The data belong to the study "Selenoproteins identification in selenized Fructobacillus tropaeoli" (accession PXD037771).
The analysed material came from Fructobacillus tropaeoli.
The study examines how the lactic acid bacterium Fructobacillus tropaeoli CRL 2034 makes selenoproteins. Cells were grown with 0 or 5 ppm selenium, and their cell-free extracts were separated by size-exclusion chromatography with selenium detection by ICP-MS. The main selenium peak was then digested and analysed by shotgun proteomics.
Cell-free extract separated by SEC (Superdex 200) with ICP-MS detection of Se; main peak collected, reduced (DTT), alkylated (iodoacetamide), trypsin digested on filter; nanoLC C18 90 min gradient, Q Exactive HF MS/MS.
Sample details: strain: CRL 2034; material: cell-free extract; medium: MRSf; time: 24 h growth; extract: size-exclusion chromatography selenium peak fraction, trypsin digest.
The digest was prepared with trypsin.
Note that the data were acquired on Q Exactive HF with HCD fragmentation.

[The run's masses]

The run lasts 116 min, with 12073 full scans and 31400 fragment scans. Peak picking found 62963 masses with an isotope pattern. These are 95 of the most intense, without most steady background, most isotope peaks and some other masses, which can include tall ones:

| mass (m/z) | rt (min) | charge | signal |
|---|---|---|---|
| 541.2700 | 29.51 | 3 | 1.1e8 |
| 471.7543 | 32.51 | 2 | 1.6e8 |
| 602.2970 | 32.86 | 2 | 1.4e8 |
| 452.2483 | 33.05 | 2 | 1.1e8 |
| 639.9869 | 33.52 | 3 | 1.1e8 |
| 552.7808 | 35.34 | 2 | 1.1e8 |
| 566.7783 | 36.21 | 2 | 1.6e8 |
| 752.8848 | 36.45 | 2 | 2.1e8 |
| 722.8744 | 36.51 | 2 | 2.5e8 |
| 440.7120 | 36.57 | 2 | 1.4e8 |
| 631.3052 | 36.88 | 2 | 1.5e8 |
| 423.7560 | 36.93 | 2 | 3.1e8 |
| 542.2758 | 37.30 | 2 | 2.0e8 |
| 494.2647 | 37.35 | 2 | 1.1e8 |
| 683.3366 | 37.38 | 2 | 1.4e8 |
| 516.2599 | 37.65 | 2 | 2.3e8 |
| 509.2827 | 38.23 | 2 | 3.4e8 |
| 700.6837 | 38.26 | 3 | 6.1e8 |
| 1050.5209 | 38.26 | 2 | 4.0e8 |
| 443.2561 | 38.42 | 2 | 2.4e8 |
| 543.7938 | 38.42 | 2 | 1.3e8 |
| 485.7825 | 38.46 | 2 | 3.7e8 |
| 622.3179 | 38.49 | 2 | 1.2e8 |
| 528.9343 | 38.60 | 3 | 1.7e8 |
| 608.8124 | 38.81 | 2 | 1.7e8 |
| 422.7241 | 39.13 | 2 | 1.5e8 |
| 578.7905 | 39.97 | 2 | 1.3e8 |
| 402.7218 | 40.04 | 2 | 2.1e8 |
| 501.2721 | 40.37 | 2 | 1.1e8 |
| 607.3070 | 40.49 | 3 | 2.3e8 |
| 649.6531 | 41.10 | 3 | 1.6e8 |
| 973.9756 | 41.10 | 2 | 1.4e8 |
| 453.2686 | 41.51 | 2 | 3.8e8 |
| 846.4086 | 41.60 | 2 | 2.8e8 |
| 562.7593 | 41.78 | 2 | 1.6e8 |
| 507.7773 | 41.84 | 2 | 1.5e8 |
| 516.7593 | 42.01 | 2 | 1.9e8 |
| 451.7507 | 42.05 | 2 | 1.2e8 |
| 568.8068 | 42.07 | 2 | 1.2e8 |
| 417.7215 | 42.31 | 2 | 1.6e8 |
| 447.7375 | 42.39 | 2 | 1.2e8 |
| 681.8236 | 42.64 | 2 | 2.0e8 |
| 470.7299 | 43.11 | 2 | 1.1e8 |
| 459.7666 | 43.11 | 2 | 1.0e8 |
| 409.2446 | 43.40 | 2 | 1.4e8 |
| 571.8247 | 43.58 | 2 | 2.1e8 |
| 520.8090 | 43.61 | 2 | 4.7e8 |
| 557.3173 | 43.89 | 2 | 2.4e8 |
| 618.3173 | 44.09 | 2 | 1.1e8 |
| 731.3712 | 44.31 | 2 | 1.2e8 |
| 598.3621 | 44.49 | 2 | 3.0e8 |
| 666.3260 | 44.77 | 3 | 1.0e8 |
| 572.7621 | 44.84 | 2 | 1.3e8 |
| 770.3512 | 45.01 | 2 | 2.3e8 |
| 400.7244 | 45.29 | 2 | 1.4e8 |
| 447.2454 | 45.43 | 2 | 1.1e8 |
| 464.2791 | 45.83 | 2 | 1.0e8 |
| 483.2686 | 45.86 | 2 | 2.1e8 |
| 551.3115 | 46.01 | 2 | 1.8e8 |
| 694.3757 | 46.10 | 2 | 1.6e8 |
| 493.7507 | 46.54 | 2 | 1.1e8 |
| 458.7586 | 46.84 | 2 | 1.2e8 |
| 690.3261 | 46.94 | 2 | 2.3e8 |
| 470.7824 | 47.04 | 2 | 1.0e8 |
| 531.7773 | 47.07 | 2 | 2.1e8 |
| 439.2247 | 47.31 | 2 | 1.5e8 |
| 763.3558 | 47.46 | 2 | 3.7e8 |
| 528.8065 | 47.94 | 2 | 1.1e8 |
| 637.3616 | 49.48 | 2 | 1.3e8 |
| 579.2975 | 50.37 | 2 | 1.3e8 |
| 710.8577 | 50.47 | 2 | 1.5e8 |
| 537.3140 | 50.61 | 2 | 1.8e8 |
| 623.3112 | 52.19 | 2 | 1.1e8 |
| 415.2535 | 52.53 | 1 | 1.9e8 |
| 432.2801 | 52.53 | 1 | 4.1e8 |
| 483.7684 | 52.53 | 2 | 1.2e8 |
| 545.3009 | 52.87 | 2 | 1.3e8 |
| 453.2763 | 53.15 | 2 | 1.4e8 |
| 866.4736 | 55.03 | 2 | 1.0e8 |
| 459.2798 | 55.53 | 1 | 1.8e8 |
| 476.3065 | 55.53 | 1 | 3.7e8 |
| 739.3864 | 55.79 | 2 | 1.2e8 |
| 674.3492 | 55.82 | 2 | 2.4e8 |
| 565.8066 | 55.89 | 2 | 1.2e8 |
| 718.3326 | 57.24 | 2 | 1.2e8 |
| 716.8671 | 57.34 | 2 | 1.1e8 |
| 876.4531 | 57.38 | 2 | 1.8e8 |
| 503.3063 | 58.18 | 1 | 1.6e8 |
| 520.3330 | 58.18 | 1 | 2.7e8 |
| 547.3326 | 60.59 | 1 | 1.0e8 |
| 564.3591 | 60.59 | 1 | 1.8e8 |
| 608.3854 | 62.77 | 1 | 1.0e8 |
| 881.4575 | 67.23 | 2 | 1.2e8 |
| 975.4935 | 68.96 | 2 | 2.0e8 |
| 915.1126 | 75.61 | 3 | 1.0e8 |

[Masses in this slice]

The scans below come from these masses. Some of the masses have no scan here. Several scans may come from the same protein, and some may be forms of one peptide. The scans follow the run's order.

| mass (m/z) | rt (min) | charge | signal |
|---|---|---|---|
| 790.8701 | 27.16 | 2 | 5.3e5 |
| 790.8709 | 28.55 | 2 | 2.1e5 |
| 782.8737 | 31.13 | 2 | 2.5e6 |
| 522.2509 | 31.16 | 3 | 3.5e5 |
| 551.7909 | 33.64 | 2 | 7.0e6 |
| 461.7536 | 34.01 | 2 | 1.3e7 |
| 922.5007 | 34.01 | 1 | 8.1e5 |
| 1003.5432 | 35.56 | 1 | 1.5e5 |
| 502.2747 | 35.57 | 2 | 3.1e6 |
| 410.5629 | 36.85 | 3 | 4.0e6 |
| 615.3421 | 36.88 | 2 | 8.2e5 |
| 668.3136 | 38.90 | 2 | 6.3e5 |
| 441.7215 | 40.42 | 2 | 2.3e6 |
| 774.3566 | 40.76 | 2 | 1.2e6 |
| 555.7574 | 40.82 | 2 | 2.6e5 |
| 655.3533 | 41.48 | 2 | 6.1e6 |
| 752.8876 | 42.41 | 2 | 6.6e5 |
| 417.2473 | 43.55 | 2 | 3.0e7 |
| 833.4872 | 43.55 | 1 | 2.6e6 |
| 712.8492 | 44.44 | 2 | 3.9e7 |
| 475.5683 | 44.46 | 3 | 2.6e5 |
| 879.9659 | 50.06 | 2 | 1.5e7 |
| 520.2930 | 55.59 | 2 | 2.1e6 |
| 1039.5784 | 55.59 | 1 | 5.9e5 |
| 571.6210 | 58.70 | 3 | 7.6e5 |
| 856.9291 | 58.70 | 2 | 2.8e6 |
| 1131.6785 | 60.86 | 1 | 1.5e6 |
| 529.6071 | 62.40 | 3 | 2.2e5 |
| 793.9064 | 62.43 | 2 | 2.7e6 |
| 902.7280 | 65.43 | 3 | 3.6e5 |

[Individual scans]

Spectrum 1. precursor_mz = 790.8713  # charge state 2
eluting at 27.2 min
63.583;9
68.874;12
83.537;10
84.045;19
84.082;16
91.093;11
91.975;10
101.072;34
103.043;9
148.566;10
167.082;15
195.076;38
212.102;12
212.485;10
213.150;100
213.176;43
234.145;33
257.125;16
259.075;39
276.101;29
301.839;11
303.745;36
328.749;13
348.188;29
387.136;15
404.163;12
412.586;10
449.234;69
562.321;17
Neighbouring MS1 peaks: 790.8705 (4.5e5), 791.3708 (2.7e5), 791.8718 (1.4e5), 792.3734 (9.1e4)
Peptide: QM[Oxidation]QQNSTNAITNSK - strong
Source protein: Extracellular matrix binding protein (FTRO_0010710, A0A3F3H5N4)
Fragment assignments:
| m/z | ion |
|---|---|
| 84.045 | Imm-Q-NH3 |
| 84.082 | Imm-K-NH3 |
| 101.072 | a1 |
| 212.102 | b2-CH4SO |
| 234.145 | y2 |
| 257.125 | internal QQ |
| 259.075 | b2-NH3 |
| 276.101 | b2 |
| 348.188 | y3 |
| 387.136 | b3-NH3 |
| 404.163 | b3 |
| 449.234 | y4 |
| 562.321 | y5 |

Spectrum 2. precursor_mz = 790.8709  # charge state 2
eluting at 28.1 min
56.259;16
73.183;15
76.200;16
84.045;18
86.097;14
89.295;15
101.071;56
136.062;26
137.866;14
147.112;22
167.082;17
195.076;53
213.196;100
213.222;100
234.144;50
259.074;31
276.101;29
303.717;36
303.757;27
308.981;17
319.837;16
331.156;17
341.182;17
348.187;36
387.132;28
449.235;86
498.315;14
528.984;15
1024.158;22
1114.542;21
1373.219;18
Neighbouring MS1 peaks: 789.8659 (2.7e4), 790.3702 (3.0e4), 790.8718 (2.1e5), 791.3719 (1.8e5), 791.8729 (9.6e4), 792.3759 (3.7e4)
Same precursor as scan 1. The peaks in common include that scan's b2, y2, y3 and y4.
Peptide: QM[Oxidation]QQNSTNAITNSK - strong
Source protein: Extracellular matrix binding protein (FTRO_0010710, A0A3F3H5N4)
Fragment assignments:
| m/z | ion |
|---|---|
| 84.045 | Imm-Q-NH3 |
| 86.097 | Imm-L/I |
| 101.071 | a1 |
| 147.112 | y1 |
| 234.144 | y2 |
| 259.074 | b2-NH3 |
| 276.101 | b2 |
| 331.156 | y3-NH3 |
| 348.187 | y3 |
| 387.132 | b3-NH3 |
| 449.235 | y4 |

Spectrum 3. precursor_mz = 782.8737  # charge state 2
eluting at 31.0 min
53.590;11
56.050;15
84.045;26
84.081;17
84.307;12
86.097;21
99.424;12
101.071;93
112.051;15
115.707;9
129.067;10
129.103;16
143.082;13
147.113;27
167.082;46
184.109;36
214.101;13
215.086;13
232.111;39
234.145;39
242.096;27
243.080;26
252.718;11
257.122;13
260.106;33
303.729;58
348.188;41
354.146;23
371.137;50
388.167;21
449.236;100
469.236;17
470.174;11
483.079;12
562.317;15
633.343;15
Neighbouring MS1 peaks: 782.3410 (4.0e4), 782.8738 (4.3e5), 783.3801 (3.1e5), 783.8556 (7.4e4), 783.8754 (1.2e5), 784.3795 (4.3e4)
Compared with scan 2, this peptide measures about 15.99 Da lighter. Recurring here: scan 2's y1, y2, y3 and y4. Shifted by that mass: scan 2's b2 to 260.106.
Peptide: QMQQNSTNAITNSK - very strong
Source protein: Extracellular matrix binding protein (FTRO_0010710, A0A3F3H5N4)
Fragment assignments:
| m/z | ion |
|---|---|
| 84.045 | Imm-Q-NH3 |
| 84.081 | Imm-K-NH3 |
| 86.097 | Imm-L/I |
| 101.071 | a1 |
| 129.103 | y1-H2O |
| 147.113 | y1 |
| 232.111 | a2 |
| 234.145 | y2 |
| 242.096 | b2-H2O |
| 243.080 | b2-NH3 |
| 260.106 | b2 |
| 348.188 | y3 |
| 371.137 | b3-NH3 |
| 388.167 | b3 |
| 449.236 | y4 |
| 562.317 | y5 |

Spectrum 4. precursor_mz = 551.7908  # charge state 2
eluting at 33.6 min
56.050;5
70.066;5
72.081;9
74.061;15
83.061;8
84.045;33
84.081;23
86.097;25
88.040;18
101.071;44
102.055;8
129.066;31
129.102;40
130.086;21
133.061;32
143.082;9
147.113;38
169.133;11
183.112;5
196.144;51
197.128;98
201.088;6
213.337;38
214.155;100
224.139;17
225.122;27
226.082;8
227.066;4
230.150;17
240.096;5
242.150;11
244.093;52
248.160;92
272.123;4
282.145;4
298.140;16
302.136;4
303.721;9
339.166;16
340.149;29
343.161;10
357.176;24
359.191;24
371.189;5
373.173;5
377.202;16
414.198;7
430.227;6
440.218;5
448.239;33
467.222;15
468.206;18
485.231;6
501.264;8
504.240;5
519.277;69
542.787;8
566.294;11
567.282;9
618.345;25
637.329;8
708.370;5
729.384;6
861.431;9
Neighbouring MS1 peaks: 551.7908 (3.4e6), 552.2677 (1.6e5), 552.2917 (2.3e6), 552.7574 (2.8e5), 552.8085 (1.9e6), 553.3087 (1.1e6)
Peptide: QIDQVAAETK - very strong
Source protein: Extracellular matrix binding protein (FTRO_0010710, A0A3F3H5N4)
Fragment assignments:
| m/z | ion |
|---|---|
| 72.081 | Imm-V |
| 74.061 | Imm-T |
| 84.045 | Imm-E-H2O |
| 84.081 | Imm-K-NH3 |
| 86.097 | Imm-L/I |
| 88.040 | Imm-D |
| 101.071 | a1 |
| 102.055 | Imm-E |
| 129.102 | y1-H2O |
| 130.086 | y1-NH3 |
| 143.082 | internal AA |
| 147.113 | y1 |
| 201.088 | internal AE |
| 214.155 | a2 |
| 224.139 | b2-H2O |
| 225.122 | b2-NH3 |
| 230.150 | y2-H2O |
| 242.150 | b2 |
| 244.093 | internal DQ |
| 248.160 | y2 |
| 272.123 | internal AAE |
| 302.136 | internal AET |
| 339.166 | b3-H2O |
| 340.149 | b3-NH3 |
| 343.161 | internal DQV |
| 357.176 | b3 |
| 359.191 | y3-H2O |
| 371.189 | internal VAAE |
| 373.173 | internal AAET |
| 377.202 | y3 |
| 414.198 | internal DQVA |
| 430.227 | y4-H2O |
| 448.239 | y4 |
| 467.222 | b4-H2O |
| 468.206 | b4-NH3 |
| 485.231 | b4 |
| 501.264 | y5-H2O |
| 519.277 | y5 |
| 542.787 | precursor-H2O^2 |
| 566.294 | b5-H2O |
| 567.282 | b5-NH3 |
| 618.345 | y6 |
| 637.329 | b6-H2O |
| 708.370 | b7-H2O |
| 729.384 | y7-NH3 |
| 861.431 | y8 |

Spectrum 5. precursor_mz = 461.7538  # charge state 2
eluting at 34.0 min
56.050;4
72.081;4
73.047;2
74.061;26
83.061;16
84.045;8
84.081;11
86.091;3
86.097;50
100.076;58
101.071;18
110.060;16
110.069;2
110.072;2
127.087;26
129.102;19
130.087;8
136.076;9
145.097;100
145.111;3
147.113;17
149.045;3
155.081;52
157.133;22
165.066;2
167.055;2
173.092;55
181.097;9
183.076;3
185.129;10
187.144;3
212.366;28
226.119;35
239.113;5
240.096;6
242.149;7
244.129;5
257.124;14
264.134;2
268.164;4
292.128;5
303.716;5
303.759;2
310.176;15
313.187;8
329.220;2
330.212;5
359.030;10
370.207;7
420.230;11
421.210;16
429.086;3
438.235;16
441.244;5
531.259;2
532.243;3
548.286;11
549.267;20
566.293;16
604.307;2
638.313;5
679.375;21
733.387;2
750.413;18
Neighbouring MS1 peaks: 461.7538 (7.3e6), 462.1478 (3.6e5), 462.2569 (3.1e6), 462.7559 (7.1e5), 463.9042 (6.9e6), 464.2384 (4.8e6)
Peptide: ATALQQYK - very strong
Source protein: Extracellular matrix binding protein (FTRO_0010710, A0A3F3H5N4)
Fragment assignments:
| m/z | ion |
|---|---|
| 74.061 | Imm-T |
| 84.045 | Imm-Q-NH3 |
| 84.081 | Imm-K-NH3 |
| 86.097 | Imm-L/I |
| 101.071 | Imm-Q |
| 129.102 | y1-H2O |
| 130.087 | y1-NH3 |
| 136.076 | Imm-Y |
| 145.097 | a2 |
| 147.113 | y1 |
| 155.081 | b2-H2O |
| 157.133 | internal AL-CO |
| 173.092 | b2 |
| 185.129 | internal AL |
| 226.119 | b3-H2O |
| 242.149 | internal LQ |
| 244.129 | b3 |
| 257.124 | internal QQ |
| 264.134 | internal QY-CO |
| 292.128 | internal QY |
| 310.176 | y2 |
| 313.187 | internal ALQ |
| 370.207 | internal LQQ |
| 421.210 | y3-NH3 |
| 438.235 | y3 |
| 441.244 | internal ALQQ |
| 548.286 | y4-H2O |
| 549.267 | y4-NH3 |
| 566.293 | y4 |
| 679.375 | y5 |
| 733.387 | y6-NH3 |
| 750.413 | y6 |

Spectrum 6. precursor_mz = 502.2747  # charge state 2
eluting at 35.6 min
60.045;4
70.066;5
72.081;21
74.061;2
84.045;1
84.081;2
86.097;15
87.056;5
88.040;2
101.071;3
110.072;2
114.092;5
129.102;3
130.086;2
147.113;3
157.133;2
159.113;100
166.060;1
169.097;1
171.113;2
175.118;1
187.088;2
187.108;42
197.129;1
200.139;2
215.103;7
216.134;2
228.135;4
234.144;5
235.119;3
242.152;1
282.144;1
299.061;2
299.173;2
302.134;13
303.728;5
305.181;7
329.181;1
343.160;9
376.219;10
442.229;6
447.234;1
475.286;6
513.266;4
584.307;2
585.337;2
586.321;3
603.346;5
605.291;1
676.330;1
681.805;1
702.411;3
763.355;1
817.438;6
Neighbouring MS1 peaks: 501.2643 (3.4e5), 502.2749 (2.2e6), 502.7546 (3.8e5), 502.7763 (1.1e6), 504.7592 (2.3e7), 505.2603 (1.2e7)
Peptide: SVDVQVAASK - very strong
Source protein: D-alanyl-D-alanine carboxypeptidase (DacC) (R53137_KAKDMLNK_01400, A0ABN9Z323)
Fragment assignments:
| m/z | ion |
|---|---|
| 60.045 | a1 |
| 72.081 | Imm-V |
| 84.045 | Imm-Q-NH3 |
| 84.081 | Imm-K-NH3 |
| 88.040 | Imm-D |
| 101.071 | Imm-Q |
| 129.102 | y1-H2O |
| 130.086 | y1-NH3 |
| 147.113 | y1 |
| 159.113 | a2 |
| 169.097 | b2-H2O |
| 171.113 | internal VA |
| 187.108 | b2 |
| 200.139 | internal VQ-CO |
| 215.103 | internal VD |
| 216.134 | y2-H2O |
| 228.135 | internal VQ |
| 234.144 | y2 |
| 299.173 | internal QVA |
| 302.134 | b3 |
| 305.181 | y3 |
| 343.160 | internal DVQ |
| 376.219 | y4 |
| 442.229 | internal VDVQ |
| 475.286 | y5 |
| 585.337 | y6-H2O |
| 586.321 | y6-NH3 |
| 603.346 | y6 |
| 702.411 | y7 |
| 817.438 | y8 |
Probably co-isolated: AGISASEVDR (2+), giving y1 175.118, b3 242.152, b4 329.181, y5 605.291, y7 763.355

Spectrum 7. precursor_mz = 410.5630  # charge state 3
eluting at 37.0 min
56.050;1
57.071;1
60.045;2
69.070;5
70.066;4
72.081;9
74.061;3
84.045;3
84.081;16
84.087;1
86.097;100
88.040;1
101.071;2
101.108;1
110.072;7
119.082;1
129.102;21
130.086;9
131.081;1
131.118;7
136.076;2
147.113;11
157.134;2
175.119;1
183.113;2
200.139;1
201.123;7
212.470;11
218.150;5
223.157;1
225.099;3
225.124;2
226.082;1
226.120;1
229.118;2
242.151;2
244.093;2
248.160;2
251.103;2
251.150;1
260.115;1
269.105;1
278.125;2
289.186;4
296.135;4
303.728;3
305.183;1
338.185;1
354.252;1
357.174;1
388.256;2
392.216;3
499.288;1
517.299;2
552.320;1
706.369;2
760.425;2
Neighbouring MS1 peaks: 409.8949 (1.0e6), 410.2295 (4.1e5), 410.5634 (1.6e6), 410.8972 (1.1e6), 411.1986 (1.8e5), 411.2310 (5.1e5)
Peptide: LQDIDKEVAAK - very strong
Source protein: Extracellular matrix binding protein (FTRO_0010710, A0A3F3H5N4)
Fragment assignments:
| m/z | ion |
|---|---|
| 72.081 | Imm-V |
| 74.061 | y1^2 |
| 84.045 | Imm-E-H2O |
| 84.081 | Imm-K-NH3 |
| 86.097 | Imm-L/I |
| 88.040 | Imm-D |
| 101.071 | Imm-Q |
| 101.108 | Imm-K |
| 129.102 | y1-H2O |
| 130.086 | y1-NH3 |
| 147.113 | y1 |
| 200.139 | y2-H2O |
| 201.123 | y2-NH3 |
| 218.150 | y2 |
| 225.124 | b2-NH3 |
| 229.118 | internal DI |
| 242.151 | b2 |
| 244.093 | internal QD |
| 289.186 | y3 |
| 357.174 | b3 |
| 388.256 | y4 |
| 499.288 | y5-H2O |
| 517.299 | y5 |
| 760.425 | y7 |

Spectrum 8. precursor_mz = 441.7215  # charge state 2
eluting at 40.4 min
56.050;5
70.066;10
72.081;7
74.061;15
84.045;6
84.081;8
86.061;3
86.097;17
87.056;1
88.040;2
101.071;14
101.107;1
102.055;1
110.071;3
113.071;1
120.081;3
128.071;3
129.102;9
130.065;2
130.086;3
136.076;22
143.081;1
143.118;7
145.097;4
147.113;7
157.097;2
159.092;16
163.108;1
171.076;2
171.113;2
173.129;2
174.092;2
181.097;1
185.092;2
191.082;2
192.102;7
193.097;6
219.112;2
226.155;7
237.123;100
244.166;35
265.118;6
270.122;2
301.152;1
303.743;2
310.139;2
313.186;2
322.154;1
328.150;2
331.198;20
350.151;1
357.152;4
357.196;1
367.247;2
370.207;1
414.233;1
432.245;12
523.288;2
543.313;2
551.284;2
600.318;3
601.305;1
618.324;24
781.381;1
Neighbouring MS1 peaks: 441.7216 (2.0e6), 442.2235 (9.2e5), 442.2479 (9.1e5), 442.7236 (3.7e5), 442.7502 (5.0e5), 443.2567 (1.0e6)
Peptide: TYWTSPK - very strong
Source protein: D-alanyl-D-alanine carboxypeptidase (DacC) (R53137_KAKDMLNK_01400, A0ABN9Z323)
Fragment assignments:
| m/z | ion |
|---|---|
| 70.066 | Imm-P |
| 74.061 | a1 |
| 84.081 | Imm-K-NH3 |
| 101.107 | Imm-K |
| 129.102 | y1-H2O |
| 130.086 | y1-NH3 |
| 136.076 | Imm-Y |
| 147.113 | y1 |
| 157.097 | internal SP-CO |
| 159.092 | Imm-W |
| 185.092 | internal SP |
| 226.155 | y2-H2O |
| 237.123 | a2 |
| 244.166 | y2 |
| 265.118 | b2 |
| 301.152 | y5-NH3^2 |
| 313.186 | y3-H2O |
| 322.154 | internal YW-CO |
| 331.198 | y3 |
| 350.151 | internal YW |
| 414.233 | y4-H2O |
| 432.245 | y4 |
| 600.318 | y5-H2O |
| 618.324 | y5 |
| 781.381 | y6 |

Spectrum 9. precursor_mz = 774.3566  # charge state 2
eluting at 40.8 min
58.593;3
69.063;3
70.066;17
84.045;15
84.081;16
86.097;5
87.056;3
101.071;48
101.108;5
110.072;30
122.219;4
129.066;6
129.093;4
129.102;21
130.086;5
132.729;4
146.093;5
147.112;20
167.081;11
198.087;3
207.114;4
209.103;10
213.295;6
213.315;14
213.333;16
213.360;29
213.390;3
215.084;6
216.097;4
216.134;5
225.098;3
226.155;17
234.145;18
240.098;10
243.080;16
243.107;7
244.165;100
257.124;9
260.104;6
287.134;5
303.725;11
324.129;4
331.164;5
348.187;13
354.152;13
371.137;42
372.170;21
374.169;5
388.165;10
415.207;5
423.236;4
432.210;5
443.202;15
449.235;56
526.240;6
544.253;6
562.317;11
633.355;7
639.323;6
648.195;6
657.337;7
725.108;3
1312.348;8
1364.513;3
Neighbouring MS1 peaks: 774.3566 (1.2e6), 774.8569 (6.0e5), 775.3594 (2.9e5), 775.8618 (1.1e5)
Against scan 3, the neutral mass is about 17.03 Da lighter. Shared peaks include that scan's y1, y2, y3, y4 and y5. Moved by the same mass: scan 3's b3 to 371.137.
Peptide: [Gln->pyro-Glu]-QMQQNSTNAITNSK - very strong
Source protein: Extracellular matrix binding protein (FTRO_0010710, A0A3F3H5N4)
Fragment assignments:
| m/z | ion |
|---|---|
| 84.045 | a1 |
| 84.081 | Imm-K-NH3 |
| 86.097 | Imm-L/I |
| 87.056 | Imm-N |
| 101.071 | Imm-Q |
| 101.108 | Imm-K |
| 129.102 | y1-H2O |
| 130.086 | y1-NH3 |
| 147.112 | y1 |
| 215.084 | a2 |
| 216.134 | y2-H2O |
| 234.145 | y2 |
| 243.080 | b2 |
| 287.134 | internal TNA |
| 331.164 | y3-NH3 |
| 348.187 | y3 |
| 371.137 | b3 |
| 374.169 | internal STNA |
| 388.165 | internal MQQ |
| 432.210 | y4-NH3 |
| 449.235 | y4 |
| 562.317 | y5 |
| 633.355 | y6 |

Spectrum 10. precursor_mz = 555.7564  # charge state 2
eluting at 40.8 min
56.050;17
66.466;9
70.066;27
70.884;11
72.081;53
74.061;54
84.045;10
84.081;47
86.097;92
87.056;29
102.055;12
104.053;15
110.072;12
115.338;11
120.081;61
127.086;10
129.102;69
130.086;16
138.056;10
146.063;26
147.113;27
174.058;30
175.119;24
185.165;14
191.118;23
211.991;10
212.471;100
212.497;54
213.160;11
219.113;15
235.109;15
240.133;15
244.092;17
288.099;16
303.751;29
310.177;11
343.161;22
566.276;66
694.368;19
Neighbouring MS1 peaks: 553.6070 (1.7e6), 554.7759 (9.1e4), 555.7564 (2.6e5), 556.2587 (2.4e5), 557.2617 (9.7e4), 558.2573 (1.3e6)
Peptide: [Acetyl]-MNEKPMYR - very strong
Source protein: D-alanyl-D-alanine carboxypeptidase (DacC) (R53137_KAKDMLNK_01400, A0ABN9Z323)
Fragment assignments:
| m/z | ion |
|---|---|
| 70.066 | Imm-P |
| 84.045 | Imm-E-H2O |
| 84.081 | Imm-K-NH3 |
| 87.056 | Imm-N |
| 102.055 | Imm-E |
| 104.053 | Imm-M |
| 146.063 | a1 |
| 174.058 | b1 |
| 175.119 | y1 |
| 288.099 | b2 |
| 566.276 | y4 |
| 694.368 | y5 |

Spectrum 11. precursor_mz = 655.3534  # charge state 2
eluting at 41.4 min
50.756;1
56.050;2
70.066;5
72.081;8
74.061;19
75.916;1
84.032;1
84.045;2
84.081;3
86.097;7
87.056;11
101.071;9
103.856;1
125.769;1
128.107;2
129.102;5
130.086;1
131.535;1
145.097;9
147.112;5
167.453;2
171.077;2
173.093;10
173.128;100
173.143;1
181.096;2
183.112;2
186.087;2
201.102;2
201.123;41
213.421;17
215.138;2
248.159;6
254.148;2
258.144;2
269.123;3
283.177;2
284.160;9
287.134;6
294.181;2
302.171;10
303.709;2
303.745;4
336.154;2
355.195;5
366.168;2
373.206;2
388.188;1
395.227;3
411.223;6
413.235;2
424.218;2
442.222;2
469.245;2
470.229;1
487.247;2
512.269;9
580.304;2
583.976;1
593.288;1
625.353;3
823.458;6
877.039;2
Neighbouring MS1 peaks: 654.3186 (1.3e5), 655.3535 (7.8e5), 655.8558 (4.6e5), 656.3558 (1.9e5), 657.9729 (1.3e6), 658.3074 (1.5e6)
Peptide: TVTANPTITYTK - very strong
Source protein: D-alanyl-D-alanine carboxypeptidase (DacC) (R53137_KAKDMLNK_01400, A0ABN9Z323)
Fragment assignments:
| m/z | ion |
|---|---|
| 70.066 | Imm-P |
| 72.081 | Imm-V |
| 74.061 | a1 |
| 84.081 | Imm-K-NH3 |
| 86.097 | Imm-L/I |
| 87.056 | Imm-N |
| 129.102 | y1-H2O |
| 130.086 | y1-NH3 |
| 145.097 | internal TA-CO |
| 147.112 | y1 |
| 173.093 | internal TA |
| 173.128 | a2 |
| 183.112 | b2-H2O |
| 186.087 | internal AN |
| 201.123 | b2 |
| 215.138 | internal TI |
| 248.159 | y2 |
| 269.123 | internal TAN-H2O |
| 284.160 | b3-H2O |
| 287.134 | internal TAN |
| 302.171 | b3 |
| 355.195 | b4-H2O |
| 373.206 | b4 |
| 411.223 | y3 |
| 413.235 | internal PTIT |
| 469.245 | y8^2 |
| 470.229 | b5-NH3 |
| 487.247 | b5 |
| 512.269 | y4 |
| 625.353 | y5 |
| 823.458 | y7 |

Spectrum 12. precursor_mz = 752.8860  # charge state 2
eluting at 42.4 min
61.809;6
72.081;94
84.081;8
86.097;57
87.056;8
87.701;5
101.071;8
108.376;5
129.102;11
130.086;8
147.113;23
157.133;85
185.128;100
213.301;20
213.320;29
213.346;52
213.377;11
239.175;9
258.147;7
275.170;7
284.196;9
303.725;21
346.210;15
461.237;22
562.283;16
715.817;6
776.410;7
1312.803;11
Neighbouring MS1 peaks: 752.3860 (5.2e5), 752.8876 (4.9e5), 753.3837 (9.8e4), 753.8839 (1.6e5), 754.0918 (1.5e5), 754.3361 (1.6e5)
Peptide: ALVDNNTTLTDAQK with an M+1 precursor - very strong
Source protein: Extracellular matrix binding protein (FTRO_0010710, A0A3F3H5N4)
Fragment assignments:
| m/z | ion |
|---|---|
| 72.081 | Imm-V |
| 84.081 | Imm-K-NH3 |
| 86.097 | Imm-L/I |
| 87.056 | Imm-N |
| 101.071 | Imm-Q |
| 129.102 | y1-H2O |
| 130.086 | y1-NH3 |
| 147.113 | y1 |
| 157.133 | a2 |
| 185.128 | b2 |
| 258.147 | y2-NH3 |
| 275.170 | y2 |
| 284.196 | b3 |
| 346.210 | y3 |
| 461.237 | y4 |
| 562.283 | y5 |
| 776.410 | y7 |

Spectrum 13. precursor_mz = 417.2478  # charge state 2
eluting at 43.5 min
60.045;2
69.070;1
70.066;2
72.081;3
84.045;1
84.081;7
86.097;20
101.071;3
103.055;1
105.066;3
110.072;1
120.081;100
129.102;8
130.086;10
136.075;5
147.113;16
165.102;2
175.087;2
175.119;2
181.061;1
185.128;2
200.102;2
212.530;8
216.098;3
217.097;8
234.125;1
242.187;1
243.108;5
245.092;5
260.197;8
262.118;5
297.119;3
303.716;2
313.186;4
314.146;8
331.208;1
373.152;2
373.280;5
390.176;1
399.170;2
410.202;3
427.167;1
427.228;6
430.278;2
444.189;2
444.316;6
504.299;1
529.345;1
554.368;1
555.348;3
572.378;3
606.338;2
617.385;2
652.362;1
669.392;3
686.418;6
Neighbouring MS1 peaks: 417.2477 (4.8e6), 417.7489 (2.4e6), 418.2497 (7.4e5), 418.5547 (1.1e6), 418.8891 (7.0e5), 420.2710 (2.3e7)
Peptide: FNQALIK - very strong
Source protein: Extracellular matrix binding protein (FTRO_0010710, A0A3F3H5N4)
Fragment assignments:
| m/z | ion |
|---|---|
| 84.045 | Imm-Q-NH3 |
| 84.081 | Imm-K-NH3 |
| 86.097 | Imm-L/I |
| 101.071 | Imm-Q |
| 120.081 | Imm-F |
| 129.102 | y1-H2O |
| 130.086 | y1-NH3 |
| 147.113 | y1 |
| 185.128 | internal AL |
| 200.102 | internal QA |
| 234.125 | a2 |
| 242.187 | y2-H2O |
| 243.108 | internal NQ |
| 245.092 | b2-NH3 |
| 260.197 | y2 |
| 262.118 | b2 |
| 313.186 | internal QAL |
| 314.146 | internal NQA |
| 373.152 | b3-NH3 |
| 373.280 | y3 |
| 390.176 | b3 |
| 427.228 | internal NQAL |
| 444.189 | b4-NH3 |
| 444.316 | y4 |
| 555.348 | y5-NH3 |
| 572.378 | y5 |
| 669.392 | y6-NH3 |
| 686.418 | y6 |

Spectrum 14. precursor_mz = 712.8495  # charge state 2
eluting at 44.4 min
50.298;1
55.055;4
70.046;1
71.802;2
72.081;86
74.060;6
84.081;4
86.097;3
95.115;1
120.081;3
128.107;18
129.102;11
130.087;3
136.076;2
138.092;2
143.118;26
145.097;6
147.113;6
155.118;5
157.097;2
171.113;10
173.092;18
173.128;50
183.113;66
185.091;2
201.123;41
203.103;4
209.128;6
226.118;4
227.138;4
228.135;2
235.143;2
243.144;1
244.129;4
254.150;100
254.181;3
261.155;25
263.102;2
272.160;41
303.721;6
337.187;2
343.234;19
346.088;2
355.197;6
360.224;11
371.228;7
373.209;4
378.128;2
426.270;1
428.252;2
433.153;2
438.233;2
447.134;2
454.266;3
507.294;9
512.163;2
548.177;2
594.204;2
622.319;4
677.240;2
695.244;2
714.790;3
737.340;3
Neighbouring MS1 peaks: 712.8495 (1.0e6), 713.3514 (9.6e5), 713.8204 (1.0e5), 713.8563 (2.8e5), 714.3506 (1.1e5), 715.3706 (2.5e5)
Peptide: VTAVTTDDDFVNK - very strong
Source protein: Extracellular matrix binding protein (FTRO_0010710, A0A3F3H5N4)
Fragment assignments:
| m/z | ion |
|---|---|
| 72.081 | Imm-V |
| 74.060 | Imm-T |
| 84.081 | Imm-K-NH3 |
| 120.081 | Imm-F |
| 129.102 | y1-H2O |
| 130.087 | y1-NH3 |
| 143.118 | internal AV-CO |
| 145.097 | internal TA-CO |
| 147.113 | y1 |
| 171.113 | internal AV |
| 173.092 | internal TA |
| 173.128 | a2 |
| 183.113 | b2-H2O |
| 185.091 | internal TT-H2O |
| 201.123 | b2 |
| 203.103 | internal TT |
| 243.144 | y2-H2O |
| 244.129 | y2-NH3 |
| 254.150 | b3-H2O |
| 261.155 | y2 |
| 263.102 | internal DF |
| 272.160 | b3 |
| 343.234 | a4 |
| 346.088 | internal DDD |
| 360.224 | y3 |
| 371.228 | b4 |
| 373.209 | internal TAVT |
| 378.128 | internal DDF |
| 433.153 | internal TTDD |
| 447.134 | internal TDDD |
| 454.266 | b5-H2O |
| 507.294 | y4 |
| 622.319 | y5 |
| 737.340 | y6 |

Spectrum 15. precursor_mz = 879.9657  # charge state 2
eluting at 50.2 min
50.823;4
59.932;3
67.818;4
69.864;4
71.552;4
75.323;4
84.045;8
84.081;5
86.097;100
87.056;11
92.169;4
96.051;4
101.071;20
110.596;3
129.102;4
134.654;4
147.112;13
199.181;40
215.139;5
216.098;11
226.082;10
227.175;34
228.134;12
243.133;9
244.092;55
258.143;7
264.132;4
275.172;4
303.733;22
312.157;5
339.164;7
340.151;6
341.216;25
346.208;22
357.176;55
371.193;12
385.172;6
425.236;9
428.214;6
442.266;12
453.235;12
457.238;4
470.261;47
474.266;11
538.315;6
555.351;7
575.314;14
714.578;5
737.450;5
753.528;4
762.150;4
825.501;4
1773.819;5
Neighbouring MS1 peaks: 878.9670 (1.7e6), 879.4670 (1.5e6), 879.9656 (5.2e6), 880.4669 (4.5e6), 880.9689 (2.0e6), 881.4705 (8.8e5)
Peptide: ILNEIANDSTLTQAQK - very strong
Source protein: Extracellular matrix binding protein (FTRO_0010710, A0A3F3H5N4)
Fragment assignments:
| m/z | ion |
|---|---|
| 84.045 | Imm-E-H2O |
| 84.081 | Imm-K-NH3 |
| 86.097 | Imm-L/I |
| 87.056 | Imm-N |
| 101.071 | Imm-Q |
| 129.102 | y1-H2O |
| 147.112 | y1 |
| 199.181 | a2 |
| 215.139 | internal TL |
| 216.098 | internal NE-CO |
| 226.082 | internal NE-H2O |
| 227.175 | b2 |
| 228.134 | internal LN |
| 243.133 | internal EI |
| 244.092 | internal NE |
| 258.143 | y2-NH3 |
| 275.172 | y2 |
| 339.164 | internal LNE-H2O |
| 341.216 | b3 |
| 346.208 | y3 |
| 357.176 | internal LNE |
| 428.214 | internal NEIA |
| 442.266 | a4 |
| 453.235 | b4-NH3 |
| 457.238 | y4-NH3 |
| 470.261 | b4 |
| 474.266 | y4 |
| 575.314 | y5 |

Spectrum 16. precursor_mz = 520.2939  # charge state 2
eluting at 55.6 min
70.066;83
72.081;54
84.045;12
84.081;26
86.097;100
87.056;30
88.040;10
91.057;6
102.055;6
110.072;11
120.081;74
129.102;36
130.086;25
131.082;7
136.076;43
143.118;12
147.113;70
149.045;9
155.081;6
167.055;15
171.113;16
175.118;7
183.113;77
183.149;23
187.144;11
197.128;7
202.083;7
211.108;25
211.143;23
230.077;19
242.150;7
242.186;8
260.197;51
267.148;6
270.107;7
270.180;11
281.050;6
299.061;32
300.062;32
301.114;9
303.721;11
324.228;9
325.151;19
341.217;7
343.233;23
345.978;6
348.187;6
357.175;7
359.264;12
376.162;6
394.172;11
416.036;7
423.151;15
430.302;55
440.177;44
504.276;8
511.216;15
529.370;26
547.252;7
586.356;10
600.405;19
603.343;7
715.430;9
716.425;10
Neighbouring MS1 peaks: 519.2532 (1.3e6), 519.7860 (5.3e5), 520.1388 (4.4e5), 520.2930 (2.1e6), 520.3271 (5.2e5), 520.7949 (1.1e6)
Peptide: [Gln->pyro-Glu]-QVNDAVAVIK - very strong
Source protein: Extracellular matrix binding protein (FTRO_0010710, A0A3F3H5N4)
Fragment assignments:
| m/z | ion |
|---|---|
| 72.081 | Imm-V |
| 84.045 | a1 |
| 84.081 | Imm-K-NH3 |
| 86.097 | Imm-L/I |
| 87.056 | Imm-N |
| 88.040 | Imm-D |
| 129.102 | y1-H2O |
| 130.086 | y1-NH3 |
| 143.118 | internal AV-CO |
| 147.113 | y1 |
| 171.113 | internal AV |
| 183.113 | a2 |
| 202.083 | internal ND-CO |
| 211.108 | b2 |
| 230.077 | internal ND |
| 242.150 | internal AVA |
| 242.186 | y2-H2O |
| 260.197 | y2 |
| 270.180 | internal VAV |
| 301.114 | internal NDA |
| 325.151 | b3 |
| 341.217 | internal AVAV |
| 357.175 | internal DAVA |
| 359.264 | y3 |
| 423.151 | b4-NH3 |
| 430.302 | y4 |
| 440.177 | b4 |
| 511.216 | b5 |
| 529.370 | y5 |
| 600.405 | y6 |
| 715.430 | y7 |
Probably co-isolated: LPILVGVSNK (2+), giving b2 211.143, b3 324.228, y3 348.187, y5 504.276, y6 603.343, y7 716.425

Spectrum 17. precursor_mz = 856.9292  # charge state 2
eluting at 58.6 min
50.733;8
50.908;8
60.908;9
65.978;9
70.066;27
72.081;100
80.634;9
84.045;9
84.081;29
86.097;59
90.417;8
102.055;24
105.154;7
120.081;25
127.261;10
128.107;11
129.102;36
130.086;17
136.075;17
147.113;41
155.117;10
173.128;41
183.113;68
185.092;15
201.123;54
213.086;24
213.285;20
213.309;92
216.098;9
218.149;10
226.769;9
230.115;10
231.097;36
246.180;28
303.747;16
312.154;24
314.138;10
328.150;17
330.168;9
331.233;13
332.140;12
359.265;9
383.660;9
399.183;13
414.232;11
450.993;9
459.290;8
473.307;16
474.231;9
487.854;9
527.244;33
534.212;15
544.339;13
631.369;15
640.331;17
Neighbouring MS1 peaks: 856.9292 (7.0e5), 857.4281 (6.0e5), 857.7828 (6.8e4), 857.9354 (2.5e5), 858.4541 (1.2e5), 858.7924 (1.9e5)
Peptide: VTETSDFGQGFANIVK - strong
Source protein: D-alanyl-D-alanine carboxypeptidase (DacC) (R53137_KAKDMLNK_01400, A0ABN9Z323)
Fragment assignments:
| m/z | ion |
|---|---|
| 72.081 | Imm-V |
| 84.045 | Imm-E-H2O |
| 84.081 | Imm-K-NH3 |
| 86.097 | Imm-L/I |
| 102.055 | Imm-E |
| 120.081 | Imm-F |
| 129.102 | y1-H2O |
| 130.086 | y1-NH3 |
| 147.113 | y1 |
| 173.128 | a2 |
| 183.113 | b2-H2O |
| 201.123 | b2 |
| 213.086 | internal TE-H2O |
| 231.097 | internal TE |
| 246.180 | y2 |
| 312.154 | b3-H2O |
| 330.168 | b3 |
| 359.265 | y3 |
| 473.307 | y4 |
| 544.339 | y5 |

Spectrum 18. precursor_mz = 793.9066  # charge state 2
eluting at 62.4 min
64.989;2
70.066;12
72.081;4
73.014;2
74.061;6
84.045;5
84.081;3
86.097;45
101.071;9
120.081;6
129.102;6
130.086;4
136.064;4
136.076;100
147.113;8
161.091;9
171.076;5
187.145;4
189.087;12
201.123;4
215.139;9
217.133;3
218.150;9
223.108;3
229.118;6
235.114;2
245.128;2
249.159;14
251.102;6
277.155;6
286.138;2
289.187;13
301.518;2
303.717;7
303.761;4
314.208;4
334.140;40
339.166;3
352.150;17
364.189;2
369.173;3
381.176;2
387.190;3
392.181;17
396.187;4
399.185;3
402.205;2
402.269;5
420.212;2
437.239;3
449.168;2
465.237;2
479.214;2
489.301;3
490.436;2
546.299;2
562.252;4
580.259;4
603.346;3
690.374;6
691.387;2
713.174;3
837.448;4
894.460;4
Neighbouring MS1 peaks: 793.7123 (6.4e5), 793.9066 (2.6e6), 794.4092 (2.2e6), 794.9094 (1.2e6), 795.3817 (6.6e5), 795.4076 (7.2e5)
Peptide: TSYLDLGFSNSLAAK - very strong
Source protein: Extracellular matrix binding protein (FTRO_0010710, A0A3F3H5N4)
Fragment assignments:
| m/z | ion |
|---|---|
| 74.061 | a1 |
| 84.081 | Imm-K-NH3 |
| 86.097 | Imm-L/I |
| 120.081 | Imm-F |
| 129.102 | y1-H2O |
| 130.086 | y1-NH3 |
| 136.076 | Imm-Y |
| 147.113 | y1 |
| 161.091 | a2 |
| 171.076 | b2-H2O |
| 189.087 | b2 |
| 201.123 | y2-NH3 |
| 218.150 | y2 |
| 223.108 | internal SY-CO |
| 229.118 | internal LD |
| 249.159 | internal YL-CO |
| 251.102 | internal SY |
| 277.155 | internal YL |
| 286.138 | internal DLG |
| 289.187 | y3 |
| 334.140 | b3-H2O |
| 352.150 | b3 |
| 364.189 | internal SYL |
| 392.181 | internal YLD |
| 402.269 | y4 |
| 437.239 | a4 |
| 465.237 | b4 |
| 479.214 | internal SYLD |
| 489.301 | y5 |
| 562.252 | b5-H2O |
| 580.259 | b5 |
| 603.346 | y6 |
| 690.374 | y7 |
| 837.448 | y8 |
| 894.460 | y9 |

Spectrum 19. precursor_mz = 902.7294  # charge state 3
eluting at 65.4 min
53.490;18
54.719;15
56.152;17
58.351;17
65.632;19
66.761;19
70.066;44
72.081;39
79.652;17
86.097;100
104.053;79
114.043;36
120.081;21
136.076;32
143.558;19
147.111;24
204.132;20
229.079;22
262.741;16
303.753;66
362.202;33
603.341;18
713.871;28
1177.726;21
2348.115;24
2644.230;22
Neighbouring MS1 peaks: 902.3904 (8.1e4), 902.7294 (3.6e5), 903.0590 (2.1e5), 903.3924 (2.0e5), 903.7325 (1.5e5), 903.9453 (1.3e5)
Peptide: unassigned

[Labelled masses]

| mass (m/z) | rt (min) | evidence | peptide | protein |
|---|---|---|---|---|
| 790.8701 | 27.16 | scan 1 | QM[Oxidation]QQNSTNAITNSK | Extracellular matrix binding protein (A0A3F3H5N4) |
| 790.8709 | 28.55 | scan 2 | QM[Oxidation]QQNSTNAITNSK | Extracellular matrix binding protein (A0A3F3H5N4) |
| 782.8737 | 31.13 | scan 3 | QMQQNSTNAITNSK | Extracellular matrix binding protein (A0A3F3H5N4) |
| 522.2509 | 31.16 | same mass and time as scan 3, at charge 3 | QMQQNSTNAITNSK | Extracellular matrix binding protein (A0A3F3H5N4) |
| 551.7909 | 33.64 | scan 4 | QIDQVAAETK | Extracellular matrix binding protein (A0A3F3H5N4) |
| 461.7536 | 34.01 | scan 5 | ATALQQYK | Extracellular matrix binding protein (A0A3F3H5N4) |
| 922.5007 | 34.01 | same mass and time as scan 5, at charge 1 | ATALQQYK | Extracellular matrix binding protein (A0A3F3H5N4) |
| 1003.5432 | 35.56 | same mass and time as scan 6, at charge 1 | SVDVQVAASK | D-alanyl-D-alanine carboxypeptidase (DacC) (A0ABN9Z323) |
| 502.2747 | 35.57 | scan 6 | SVDVQVAASK | D-alanyl-D-alanine carboxypeptidase (DacC) (A0ABN9Z323) |
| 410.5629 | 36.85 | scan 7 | LQDIDKEVAAK | Extracellular matrix binding protein (A0A3F3H5N4) |
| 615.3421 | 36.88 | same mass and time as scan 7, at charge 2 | LQDIDKEVAAK | Extracellular matrix binding protein (A0A3F3H5N4) |
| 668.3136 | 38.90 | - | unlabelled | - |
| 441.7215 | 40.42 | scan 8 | TYWTSPK | D-alanyl-D-alanine carboxypeptidase (DacC) (A0ABN9Z323) |
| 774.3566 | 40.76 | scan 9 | [Gln->pyro-Glu]-QMQQNSTNAITNSK | Extracellular matrix binding protein (A0A3F3H5N4) |
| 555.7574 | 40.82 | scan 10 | [Acetyl]-MNEKPMYR | D-alanyl-D-alanine carboxypeptidase (DacC) (A0ABN9Z323) |
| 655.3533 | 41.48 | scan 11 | TVTANPTITYTK | D-alanyl-D-alanine carboxypeptidase (DacC) (A0ABN9Z323) |
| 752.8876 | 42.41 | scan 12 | ALVDNNTTLTDAQK with an M+1 precursor | Extracellular matrix binding protein (A0A3F3H5N4) |
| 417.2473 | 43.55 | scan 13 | FNQALIK | Extracellular matrix binding protein (A0A3F3H5N4) |
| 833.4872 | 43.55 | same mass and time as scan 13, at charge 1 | FNQALIK | Extracellular matrix binding protein (A0A3F3H5N4) |
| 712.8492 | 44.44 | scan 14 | VTAVTTDDDFVNK | Extracellular matrix binding protein (A0A3F3H5N4) |
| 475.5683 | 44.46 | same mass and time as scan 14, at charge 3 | VTAVTTDDDFVNK | Extracellular matrix binding protein (A0A3F3H5N4) |
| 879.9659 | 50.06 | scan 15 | ILNEIANDSTLTQAQK | Extracellular matrix binding protein (A0A3F3H5N4) |
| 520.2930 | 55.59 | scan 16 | [Gln->pyro-Glu]-QVNDAVAVIK | Extracellular matrix binding protein (A0A3F3H5N4) |
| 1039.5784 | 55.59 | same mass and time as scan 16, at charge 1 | [Gln->pyro-Glu]-QVNDAVAVIK | Extracellular matrix binding protein (A0A3F3H5N4) |
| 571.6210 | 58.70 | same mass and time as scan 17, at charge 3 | VTETSDFGQGFANIVK | D-alanyl-D-alanine carboxypeptidase (DacC) (A0ABN9Z323) |
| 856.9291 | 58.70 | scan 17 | VTETSDFGQGFANIVK | D-alanyl-D-alanine carboxypeptidase (DacC) (A0ABN9Z323) |
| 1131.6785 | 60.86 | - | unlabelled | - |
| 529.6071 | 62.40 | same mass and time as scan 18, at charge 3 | TSYLDLGFSNSLAAK | Extracellular matrix binding protein (A0A3F3H5N4) |
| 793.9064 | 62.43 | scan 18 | TSYLDLGFSNSLAAK | Extracellular matrix binding protein (A0A3F3H5N4) |
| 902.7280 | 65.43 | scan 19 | unlabelled | - |

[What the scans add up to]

- Scans 1, 2, 3, 4, 5, 7, 9, 12, 13, 14, 15, 16 and 18: 10 peptides of Extracellular matrix binding protein (FTRO_0010710, A0A3F3H5N4). These scans cover residues 40-54, 142-162, 175-198, 211-218, 226-241, 247-256, 311-324 and 460-469 of its 507 residues.
- Scans 6, 8, 10, 11 and 17: 5 peptides of D-alanyl-D-alanine carboxypeptidase (DacC) (R53137_KAKDMLNK_01400, A0ABN9Z323). These scans cover residues 1-8, 244-255, 261-276 and 369-385 of its 441 residues.